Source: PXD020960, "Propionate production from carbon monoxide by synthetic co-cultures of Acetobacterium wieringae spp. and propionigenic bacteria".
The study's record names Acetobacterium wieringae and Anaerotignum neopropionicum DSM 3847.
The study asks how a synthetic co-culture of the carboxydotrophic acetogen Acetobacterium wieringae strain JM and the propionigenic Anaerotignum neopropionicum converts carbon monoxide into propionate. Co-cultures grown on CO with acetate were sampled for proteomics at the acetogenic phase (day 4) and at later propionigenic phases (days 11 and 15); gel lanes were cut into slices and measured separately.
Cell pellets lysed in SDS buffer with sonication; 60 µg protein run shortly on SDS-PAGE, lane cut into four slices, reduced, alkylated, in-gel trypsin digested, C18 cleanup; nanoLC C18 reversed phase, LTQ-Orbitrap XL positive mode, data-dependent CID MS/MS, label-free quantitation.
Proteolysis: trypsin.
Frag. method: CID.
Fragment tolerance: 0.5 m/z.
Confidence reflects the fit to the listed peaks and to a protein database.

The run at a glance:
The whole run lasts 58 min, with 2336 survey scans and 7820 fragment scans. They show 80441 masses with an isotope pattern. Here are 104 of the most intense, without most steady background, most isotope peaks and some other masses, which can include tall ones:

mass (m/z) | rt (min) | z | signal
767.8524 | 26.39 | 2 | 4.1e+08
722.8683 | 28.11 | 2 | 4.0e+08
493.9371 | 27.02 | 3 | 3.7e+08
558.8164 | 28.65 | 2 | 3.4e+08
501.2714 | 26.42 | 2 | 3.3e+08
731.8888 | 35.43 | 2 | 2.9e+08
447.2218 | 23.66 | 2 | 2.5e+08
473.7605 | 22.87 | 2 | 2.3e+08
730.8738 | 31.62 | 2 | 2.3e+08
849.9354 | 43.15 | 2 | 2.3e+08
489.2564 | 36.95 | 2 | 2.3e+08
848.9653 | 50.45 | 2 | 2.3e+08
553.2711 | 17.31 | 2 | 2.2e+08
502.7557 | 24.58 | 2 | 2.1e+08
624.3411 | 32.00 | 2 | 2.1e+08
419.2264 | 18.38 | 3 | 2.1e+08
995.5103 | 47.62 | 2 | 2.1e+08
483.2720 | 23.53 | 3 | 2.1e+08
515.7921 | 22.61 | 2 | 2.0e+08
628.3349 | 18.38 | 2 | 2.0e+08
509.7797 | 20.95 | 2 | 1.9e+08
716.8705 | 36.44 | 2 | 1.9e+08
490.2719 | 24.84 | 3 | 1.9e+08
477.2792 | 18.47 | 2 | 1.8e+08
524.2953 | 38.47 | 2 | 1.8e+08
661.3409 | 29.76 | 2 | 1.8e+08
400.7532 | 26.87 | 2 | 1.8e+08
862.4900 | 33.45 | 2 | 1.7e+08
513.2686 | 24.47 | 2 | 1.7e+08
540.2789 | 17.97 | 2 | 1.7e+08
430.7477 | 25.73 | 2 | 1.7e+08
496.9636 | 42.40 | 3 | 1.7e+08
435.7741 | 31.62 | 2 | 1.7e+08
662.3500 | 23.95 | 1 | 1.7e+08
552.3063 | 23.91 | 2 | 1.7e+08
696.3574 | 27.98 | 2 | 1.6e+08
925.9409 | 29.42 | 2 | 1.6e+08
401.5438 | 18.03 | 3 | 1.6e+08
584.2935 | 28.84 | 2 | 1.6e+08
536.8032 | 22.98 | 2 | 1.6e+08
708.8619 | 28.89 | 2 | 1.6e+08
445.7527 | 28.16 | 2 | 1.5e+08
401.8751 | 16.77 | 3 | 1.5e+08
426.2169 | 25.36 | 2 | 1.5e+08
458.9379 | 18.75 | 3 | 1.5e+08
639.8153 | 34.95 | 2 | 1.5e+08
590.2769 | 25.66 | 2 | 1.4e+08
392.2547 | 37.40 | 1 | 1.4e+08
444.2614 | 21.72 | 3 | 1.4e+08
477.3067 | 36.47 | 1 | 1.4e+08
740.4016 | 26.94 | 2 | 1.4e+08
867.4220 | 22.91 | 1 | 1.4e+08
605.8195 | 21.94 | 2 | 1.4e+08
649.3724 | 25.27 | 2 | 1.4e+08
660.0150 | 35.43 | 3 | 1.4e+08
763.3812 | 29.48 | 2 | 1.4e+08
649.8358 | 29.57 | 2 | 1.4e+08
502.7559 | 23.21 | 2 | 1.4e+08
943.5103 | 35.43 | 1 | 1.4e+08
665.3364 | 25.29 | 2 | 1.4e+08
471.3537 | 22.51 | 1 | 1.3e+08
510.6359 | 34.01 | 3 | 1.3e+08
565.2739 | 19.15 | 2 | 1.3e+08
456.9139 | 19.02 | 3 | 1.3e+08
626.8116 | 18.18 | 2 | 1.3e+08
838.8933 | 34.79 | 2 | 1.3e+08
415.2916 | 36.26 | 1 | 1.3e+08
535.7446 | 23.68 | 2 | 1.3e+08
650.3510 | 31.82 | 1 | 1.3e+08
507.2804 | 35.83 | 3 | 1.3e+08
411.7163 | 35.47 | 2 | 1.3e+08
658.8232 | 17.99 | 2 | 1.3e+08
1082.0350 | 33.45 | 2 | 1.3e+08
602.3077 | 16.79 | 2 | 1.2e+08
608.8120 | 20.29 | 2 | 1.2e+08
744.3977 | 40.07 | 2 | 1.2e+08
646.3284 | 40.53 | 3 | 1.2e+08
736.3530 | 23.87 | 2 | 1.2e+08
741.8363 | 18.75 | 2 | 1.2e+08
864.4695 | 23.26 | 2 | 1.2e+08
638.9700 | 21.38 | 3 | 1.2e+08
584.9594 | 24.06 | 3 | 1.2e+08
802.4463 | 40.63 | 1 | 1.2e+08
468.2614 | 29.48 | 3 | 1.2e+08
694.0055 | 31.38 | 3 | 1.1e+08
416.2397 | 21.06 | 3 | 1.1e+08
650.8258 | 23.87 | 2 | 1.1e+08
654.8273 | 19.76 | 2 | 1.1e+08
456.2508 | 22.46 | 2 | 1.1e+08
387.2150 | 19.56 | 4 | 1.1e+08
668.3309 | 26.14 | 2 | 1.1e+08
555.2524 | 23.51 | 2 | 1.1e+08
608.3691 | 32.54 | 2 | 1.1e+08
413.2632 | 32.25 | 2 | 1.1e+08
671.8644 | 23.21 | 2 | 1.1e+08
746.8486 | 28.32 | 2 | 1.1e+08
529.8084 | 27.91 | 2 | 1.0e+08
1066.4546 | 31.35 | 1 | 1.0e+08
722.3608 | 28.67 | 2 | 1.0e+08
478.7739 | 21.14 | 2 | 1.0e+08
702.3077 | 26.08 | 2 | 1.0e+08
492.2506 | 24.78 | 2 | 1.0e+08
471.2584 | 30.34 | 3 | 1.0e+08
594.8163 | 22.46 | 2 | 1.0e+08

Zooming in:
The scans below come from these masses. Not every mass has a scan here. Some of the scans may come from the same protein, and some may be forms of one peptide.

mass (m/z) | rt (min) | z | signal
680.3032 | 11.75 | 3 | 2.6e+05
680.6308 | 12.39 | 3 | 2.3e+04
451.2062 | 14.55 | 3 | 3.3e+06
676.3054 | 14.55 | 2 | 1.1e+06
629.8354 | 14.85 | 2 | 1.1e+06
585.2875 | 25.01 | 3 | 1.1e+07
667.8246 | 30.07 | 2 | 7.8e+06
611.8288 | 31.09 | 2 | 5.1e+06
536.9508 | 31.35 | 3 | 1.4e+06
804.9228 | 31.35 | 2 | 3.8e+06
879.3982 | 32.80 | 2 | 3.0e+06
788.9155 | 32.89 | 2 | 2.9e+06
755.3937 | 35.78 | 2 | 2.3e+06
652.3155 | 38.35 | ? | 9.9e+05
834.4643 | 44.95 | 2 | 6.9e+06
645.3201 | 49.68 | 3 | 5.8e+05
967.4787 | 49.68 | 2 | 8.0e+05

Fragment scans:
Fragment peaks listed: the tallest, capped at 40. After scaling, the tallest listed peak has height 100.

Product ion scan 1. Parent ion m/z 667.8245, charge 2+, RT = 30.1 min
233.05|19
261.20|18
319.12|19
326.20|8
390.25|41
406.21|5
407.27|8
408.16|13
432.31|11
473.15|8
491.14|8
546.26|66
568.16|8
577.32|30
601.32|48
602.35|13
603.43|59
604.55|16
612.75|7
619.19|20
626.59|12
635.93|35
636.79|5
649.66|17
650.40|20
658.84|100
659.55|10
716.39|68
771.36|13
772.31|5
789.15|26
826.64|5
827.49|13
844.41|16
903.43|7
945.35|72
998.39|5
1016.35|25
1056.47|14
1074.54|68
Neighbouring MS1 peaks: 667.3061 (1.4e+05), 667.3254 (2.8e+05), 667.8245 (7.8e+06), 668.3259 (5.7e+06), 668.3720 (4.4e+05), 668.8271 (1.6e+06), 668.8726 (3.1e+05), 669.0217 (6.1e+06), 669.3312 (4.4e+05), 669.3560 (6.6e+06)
Fragment assignments: nothing assigned
Best match: no peptide assigned

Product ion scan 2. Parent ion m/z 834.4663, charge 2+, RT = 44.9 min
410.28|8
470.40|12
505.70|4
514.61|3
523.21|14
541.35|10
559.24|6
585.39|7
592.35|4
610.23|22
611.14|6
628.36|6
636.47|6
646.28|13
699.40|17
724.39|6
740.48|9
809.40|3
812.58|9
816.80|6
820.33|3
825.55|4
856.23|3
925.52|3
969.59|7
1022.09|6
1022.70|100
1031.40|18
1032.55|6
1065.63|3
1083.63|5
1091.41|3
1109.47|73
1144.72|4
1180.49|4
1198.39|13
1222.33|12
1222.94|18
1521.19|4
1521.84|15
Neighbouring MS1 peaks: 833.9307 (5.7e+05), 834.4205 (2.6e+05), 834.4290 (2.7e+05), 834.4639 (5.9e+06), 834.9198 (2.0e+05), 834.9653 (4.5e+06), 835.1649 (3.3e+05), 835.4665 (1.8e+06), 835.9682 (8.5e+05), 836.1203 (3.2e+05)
Fragment assignments: 470.40 (y4) | 585.39 (y5) | 699.40 (y6) | 812.58 (y7) | 925.52 (y8) | 1022.70 (y9) | 1109.47 (y10) | 1222.94 (y11) | 740.48 (y14^2) | 559.24 (b6) | 646.28 (b7) | 969.59 (b10) | 1083.63 (b11) | 1198.39 (b12) | 1521.84 (b15) | 541.35 (b6-H2O) | 628.36 (b7-H2O) | 1065.63 (b11-H2O) | 1180.49 (b12-H2O) | 825.55 (precursor-H2O^2)
Best match: STAGELSPLLNDPLLK
Estimated confidence: very high
Also possible: none

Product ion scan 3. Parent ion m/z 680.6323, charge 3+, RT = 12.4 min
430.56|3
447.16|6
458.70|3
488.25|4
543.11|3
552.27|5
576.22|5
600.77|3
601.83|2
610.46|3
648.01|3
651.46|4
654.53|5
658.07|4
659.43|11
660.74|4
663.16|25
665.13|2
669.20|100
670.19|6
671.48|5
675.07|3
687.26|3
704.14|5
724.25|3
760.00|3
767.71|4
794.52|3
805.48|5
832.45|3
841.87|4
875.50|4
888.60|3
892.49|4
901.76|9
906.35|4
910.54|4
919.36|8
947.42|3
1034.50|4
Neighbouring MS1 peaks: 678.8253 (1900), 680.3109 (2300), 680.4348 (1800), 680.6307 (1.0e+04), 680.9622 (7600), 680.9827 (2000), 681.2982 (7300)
Fragment assignments: 447.16 (y4) | 576.22 (y5) | 919.36 (y8) | 1034.50 (y9) | 669.20 (b11^2)
Best match: QTEFKNEEN(deam)NTQENEGK
Estimated confidence: low
Also possible: QTEFKNEENN(deam)TQENEGK - very low; QTEFKN(deam)EENNTQENEGK - very low
Localization is not certain.

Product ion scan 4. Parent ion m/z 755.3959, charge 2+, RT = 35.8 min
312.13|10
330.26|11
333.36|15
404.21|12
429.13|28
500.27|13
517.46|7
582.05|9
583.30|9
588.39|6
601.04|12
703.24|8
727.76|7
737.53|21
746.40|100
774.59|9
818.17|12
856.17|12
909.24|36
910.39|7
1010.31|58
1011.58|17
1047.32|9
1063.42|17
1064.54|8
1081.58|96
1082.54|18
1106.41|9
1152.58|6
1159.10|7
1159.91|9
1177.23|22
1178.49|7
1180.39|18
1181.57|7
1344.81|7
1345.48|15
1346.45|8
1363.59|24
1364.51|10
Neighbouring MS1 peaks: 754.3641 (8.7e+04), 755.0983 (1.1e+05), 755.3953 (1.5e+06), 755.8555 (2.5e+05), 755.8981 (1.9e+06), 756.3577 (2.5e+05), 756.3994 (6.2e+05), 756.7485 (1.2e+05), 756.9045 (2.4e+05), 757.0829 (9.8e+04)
Fragment assignments: 333.36 (y3) | 404.21 (y4) | 517.46 (y5) | 909.24 (y8) | 1010.31 (y9) | 1081.58 (y10) | 1180.39 (y11) | 330.26 (b3) | 429.13 (b4) | 500.27 (b5) | 601.04 (b6) | 1106.41 (b10) | 1363.59 (b13) | 1063.42 (y10-H2O) | 312.13 (b3-H2O) | 583.30 (b6-H2O) | 1345.48 (b13-H2O) | 910.39 (y8 isotope) | 1082.54 (y10 isotope) | 1181.57 (y11 isotope) | 1364.51 (b13 isotope)
Best match: DTLVATYNDIASVK
Estimated confidence: very high
Also possible: none

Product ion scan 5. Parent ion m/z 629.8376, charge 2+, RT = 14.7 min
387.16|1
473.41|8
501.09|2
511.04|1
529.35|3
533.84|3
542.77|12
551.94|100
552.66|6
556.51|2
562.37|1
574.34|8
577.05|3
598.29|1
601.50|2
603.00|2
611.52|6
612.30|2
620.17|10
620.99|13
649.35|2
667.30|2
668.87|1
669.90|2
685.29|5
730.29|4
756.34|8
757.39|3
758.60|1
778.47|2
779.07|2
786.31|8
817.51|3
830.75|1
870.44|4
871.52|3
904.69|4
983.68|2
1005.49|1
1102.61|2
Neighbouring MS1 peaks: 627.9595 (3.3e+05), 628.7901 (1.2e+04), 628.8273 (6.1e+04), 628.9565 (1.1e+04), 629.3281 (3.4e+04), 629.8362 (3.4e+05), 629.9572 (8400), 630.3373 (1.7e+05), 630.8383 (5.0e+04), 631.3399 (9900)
Fragment assignments: 473.41 (y5) | 574.34 (y6) | 730.29 (y8) | 817.51 (y9) | 904.69 (y10) | 551.94 (y12^2) | 529.35 (b6) | 685.29 (b8) | 786.31 (b9) | 542.77 (y12-H2O^2) | 620.99 (precursor-H2O^2)
Best match: GVPTSSGVTPGTAK
Estimated confidence: very high
Also possible: none

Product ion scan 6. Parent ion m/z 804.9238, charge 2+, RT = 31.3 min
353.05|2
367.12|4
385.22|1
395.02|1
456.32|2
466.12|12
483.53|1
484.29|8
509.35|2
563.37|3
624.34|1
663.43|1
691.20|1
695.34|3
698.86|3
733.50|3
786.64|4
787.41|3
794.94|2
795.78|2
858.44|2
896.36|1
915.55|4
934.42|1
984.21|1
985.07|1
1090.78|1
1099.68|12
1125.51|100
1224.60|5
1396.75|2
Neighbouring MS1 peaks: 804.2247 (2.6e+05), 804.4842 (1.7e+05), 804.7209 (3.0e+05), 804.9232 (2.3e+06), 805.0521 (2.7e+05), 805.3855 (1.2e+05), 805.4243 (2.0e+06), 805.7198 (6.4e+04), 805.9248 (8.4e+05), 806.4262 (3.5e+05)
Fragment assignments: 509.35 (y4) | 624.34 (y5) | 695.34 (y6) | 915.55 (y8) | 1125.51 (y10) | 1224.60 (y11) | 698.86 (y13^2) | 484.29 (b5) | 367.12 (b4-H2O) | 466.12 (b5-H2O) | 733.50 (b8-H2O) | 795.78 (precursor-H2O^2)
Best match: VIATVPIGYADGYNR
Estimated confidence: very high
Also possible: none

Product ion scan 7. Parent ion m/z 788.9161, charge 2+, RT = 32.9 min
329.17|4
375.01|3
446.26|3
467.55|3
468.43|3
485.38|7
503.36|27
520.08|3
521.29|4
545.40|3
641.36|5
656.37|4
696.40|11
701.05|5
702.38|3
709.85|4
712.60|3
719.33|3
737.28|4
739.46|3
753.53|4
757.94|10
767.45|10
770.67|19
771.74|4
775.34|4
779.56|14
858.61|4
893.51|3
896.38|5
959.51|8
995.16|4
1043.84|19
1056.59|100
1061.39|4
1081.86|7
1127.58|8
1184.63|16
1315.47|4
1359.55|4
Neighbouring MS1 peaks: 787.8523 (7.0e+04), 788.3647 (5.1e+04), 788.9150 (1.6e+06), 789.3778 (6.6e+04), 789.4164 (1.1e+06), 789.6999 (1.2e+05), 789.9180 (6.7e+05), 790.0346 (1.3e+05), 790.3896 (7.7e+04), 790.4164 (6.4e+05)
Fragment assignments: 446.26 (y4) | 545.40 (y5) | 858.61 (y8) | 959.51 (y9) | 1056.59 (y10) | 1127.58 (y11) | 1184.63 (y12) | 709.85 (y14^2) | 521.29 (b6) | 719.33 (b8) | 1359.55 (b14) | 656.37 (y6-H2O) | 375.01 (b4-H2O) | 503.36 (b6-H2O) | 779.56 (precursor-H2O^2)
Best match: GTSFGAPTAIEVEVAK
Estimated confidence: very high
Also possible: none

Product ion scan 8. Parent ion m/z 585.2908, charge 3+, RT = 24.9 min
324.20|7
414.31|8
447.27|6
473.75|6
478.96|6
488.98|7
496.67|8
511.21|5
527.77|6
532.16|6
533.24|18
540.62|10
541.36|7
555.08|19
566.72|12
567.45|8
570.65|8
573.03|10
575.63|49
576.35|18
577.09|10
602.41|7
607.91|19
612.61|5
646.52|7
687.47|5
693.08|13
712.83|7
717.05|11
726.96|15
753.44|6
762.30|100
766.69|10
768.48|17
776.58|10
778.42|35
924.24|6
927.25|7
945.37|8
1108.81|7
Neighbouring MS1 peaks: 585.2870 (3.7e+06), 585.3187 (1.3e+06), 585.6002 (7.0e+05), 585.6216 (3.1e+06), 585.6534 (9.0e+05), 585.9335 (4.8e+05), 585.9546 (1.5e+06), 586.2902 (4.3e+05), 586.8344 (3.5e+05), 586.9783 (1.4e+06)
Fragment assignments: nothing assigned
Best match: no reliable match

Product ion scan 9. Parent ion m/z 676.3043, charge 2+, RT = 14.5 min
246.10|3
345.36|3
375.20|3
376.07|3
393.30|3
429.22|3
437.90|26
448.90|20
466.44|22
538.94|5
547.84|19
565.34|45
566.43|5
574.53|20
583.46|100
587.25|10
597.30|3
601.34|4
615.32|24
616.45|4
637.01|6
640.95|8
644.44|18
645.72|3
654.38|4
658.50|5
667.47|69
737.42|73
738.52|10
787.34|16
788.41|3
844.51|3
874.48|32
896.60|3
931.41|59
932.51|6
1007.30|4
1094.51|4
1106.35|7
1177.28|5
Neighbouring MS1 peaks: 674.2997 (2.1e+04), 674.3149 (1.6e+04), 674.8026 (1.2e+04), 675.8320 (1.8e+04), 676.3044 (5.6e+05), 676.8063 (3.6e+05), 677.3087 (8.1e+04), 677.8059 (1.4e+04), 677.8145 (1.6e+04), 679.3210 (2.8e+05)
Fragment assignments: 246.10 (y2) | 345.36 (y3) | 565.34 (y5) | 737.42 (y7) | 874.48 (y8) | 437.90 (y8^2) | 931.41 (y9) | 466.44 (y9^2) | 1094.51 (y10) | 547.84 (y10^2) | 583.46 (y11^2) | 640.95 (y12^2) | 615.32 (b6) | 787.34 (b8) | 844.51 (b9) | 1007.30 (b10) | 1106.35 (b11) | 574.53 (y11-H2O^2) | 597.30 (b6-H2O) | 654.38 (b7-H2O) | 393.30 (a4) | 587.25 (a6) | 667.47 (precursor-H2O^2) | 566.43 (y5 isotope) | 616.45 (b6 isotope) | 738.52 (y7 isotope) | 788.41 (b8 isotope) | 932.51 (y9 isotope)
Best match: ADAYGHGDGYVAR
Estimated confidence: very high
Also possible: none

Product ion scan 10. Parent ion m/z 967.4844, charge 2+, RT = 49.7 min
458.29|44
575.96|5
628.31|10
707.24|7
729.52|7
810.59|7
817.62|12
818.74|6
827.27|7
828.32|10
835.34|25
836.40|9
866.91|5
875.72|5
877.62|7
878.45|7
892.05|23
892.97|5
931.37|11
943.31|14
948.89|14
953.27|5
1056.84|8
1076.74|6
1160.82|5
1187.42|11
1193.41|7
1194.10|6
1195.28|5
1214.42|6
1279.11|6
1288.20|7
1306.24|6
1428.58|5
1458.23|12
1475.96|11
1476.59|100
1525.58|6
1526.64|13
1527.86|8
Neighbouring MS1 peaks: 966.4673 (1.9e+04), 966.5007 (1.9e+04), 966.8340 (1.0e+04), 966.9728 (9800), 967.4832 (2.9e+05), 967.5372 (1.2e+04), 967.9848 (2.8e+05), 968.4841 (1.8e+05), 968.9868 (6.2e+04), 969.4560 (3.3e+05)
Fragment assignments: 458.29 (y4) | 628.31 (y6) | 729.52 (y7) | 828.32 (y8) | 943.31 (y9) | 1428.58 (y13) | 878.45 (b7) | 1476.59 (b13) | 810.59 (y8-H2O) | 1526.64 (y14-NH3) | 1187.42 (b10-H2O or y11)
Best match: VC(cam)MDQLMLDVTGIPDVK
Estimated confidence: high
Also possible: none

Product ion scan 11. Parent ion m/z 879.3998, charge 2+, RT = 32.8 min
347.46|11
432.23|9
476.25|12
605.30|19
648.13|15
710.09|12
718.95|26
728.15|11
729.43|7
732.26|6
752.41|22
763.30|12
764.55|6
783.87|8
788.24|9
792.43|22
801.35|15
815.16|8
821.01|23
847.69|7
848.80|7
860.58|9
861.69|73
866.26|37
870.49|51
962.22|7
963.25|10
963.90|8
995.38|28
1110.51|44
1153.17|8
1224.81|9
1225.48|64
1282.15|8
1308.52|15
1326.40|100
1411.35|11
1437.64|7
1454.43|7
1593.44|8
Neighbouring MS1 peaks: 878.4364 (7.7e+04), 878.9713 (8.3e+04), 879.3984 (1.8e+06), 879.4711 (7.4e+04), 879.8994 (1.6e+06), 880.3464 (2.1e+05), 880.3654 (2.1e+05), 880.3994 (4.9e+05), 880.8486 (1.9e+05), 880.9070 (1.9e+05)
Fragment assignments: 476.25 (y4) | 605.30 (y5) | 752.41 (y6) | 866.26 (y7) | 995.38 (y8) | 1110.51 (y9) | 1225.48 (y10) | 1326.40 (y11) | 1454.43 (y12) | 801.35 (y13^2) | 432.23 (b4) | 648.13 (b6) | 763.30 (b7) | 1308.52 (y11-H2O) | 1437.64 (y12-NH3) | 718.95 (y12-H2O^2) | 792.43 (y13-H2O^2) | 821.01 (y14-H2O^2) | 870.49 (precursor-H2O^2)
Best match: VGFQTDDENFEESLK
Estimated confidence: very high
Also possible: none

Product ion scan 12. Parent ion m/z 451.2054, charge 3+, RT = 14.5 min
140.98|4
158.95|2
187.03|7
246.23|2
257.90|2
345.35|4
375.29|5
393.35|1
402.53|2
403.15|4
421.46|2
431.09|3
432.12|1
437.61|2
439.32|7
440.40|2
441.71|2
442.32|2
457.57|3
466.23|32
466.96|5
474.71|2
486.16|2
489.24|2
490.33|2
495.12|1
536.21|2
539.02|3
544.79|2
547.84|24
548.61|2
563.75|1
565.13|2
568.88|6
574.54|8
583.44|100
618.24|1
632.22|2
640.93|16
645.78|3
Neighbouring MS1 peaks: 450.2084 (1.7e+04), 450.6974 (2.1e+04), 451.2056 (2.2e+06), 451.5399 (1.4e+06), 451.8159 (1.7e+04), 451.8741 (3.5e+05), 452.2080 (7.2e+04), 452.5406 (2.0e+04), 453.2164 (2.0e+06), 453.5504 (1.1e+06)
Same neutral mass as scan 9, at another charge and at about the same time. Shared peaks include that scan's y2, y3, y9^2, y10^2, y11^2 and y12^2.
Fragment assignments: 246.23 (y2) | 345.35 (y3) | 466.23 (y9^2) | 547.84 (y10^2) | 583.44 (y11^2) | 640.93 (y12^2) | 187.03 (b2) | 490.33 (y4-H2O) | 574.54 (y11-H2O^2) | 403.15 (b4-H2O)
Best match: ADAYGHGDGYVAR
Estimated confidence: very high
Also possible: none

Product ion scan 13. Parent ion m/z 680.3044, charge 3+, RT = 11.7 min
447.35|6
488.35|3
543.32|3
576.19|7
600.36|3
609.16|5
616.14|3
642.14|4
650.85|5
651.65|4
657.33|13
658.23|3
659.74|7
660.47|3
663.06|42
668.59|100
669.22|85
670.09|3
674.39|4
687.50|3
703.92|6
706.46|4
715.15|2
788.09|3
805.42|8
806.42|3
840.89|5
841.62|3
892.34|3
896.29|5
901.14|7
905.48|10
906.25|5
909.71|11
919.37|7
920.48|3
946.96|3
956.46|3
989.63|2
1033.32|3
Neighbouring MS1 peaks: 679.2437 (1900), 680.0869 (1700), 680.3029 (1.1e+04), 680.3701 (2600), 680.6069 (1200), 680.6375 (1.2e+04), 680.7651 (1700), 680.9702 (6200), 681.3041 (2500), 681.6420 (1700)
Fragment assignments: 576.19 (y5) | 805.42 (y7) | 919.37 (y8) | 1033.32 (y9) | 840.89 (y14^2) | 905.48 (y15^2) | 668.59 (b11^2) | 909.71 (b15-H2O^2 or b15-NH3^2) | 806.42 (y7 isotope) | 920.48 (y8 isotope)
Best match: QTEFKNEENNTQENEGK
Estimated confidence: very high
Also possible: none

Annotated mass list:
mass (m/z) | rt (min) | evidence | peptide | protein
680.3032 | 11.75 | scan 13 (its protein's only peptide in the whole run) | QTEFKNEENNTQENEGK | ABC transporter ATP-binding protein (A0ABY6HIT2) (rests on one peptide)
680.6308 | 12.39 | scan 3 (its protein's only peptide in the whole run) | QTEFKNEEN(deam)NTQENEGK (site uncertain) | ABC transporter ATP-binding protein (A0ABY6HIT2) (rests on one peptide)
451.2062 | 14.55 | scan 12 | ADAYGHGDGYVAR | alr
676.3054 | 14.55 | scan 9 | ADAYGHGDGYVAR | alr
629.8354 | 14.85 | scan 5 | GVPTSSGVTPGTAK | hemL
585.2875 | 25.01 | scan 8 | no label | -
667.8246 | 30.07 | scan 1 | no label | -
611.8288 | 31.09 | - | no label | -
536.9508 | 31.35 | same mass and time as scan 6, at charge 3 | VIATVPIGYADGYNR | alr
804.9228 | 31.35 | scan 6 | VIATVPIGYADGYNR | alr
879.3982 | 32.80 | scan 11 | VGFQTDDENFEESLK | alr
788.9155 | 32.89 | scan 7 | GTSFGAPTAIEVEVAK | hemL
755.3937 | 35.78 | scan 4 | DTLVATYNDIASVK | hemL
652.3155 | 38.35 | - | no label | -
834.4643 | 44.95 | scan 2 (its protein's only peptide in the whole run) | STAGELSPLLNDPLLK | Homocysteine biosynthesis protein (A0A5D0WPP2) (rests on one peptide)
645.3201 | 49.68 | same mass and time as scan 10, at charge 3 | VC(cam)MDQLMLDVTGIPDVK | alr
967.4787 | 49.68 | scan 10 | VC(cam)MDQLMLDVTGIPDVK | alr

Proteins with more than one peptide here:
- Scans 4, 5 and 7: 3 peptides of Glutamate-1-semialdehyde 2,1-aminomutase (hemL, A0A1F2PN64, Acetobacterium wieringae). These scans cover residues 84-99 and 163-190 of its 432 residues.
- Scans 6, 9, 10, 11 and 12: 4 peptides of Alanine racemase (alr, A0A136WFE8, Anaerotignum neopropionicum). These scans cover residues 39-51, 137-151, 284-298 and 319-335 of its 397 residues.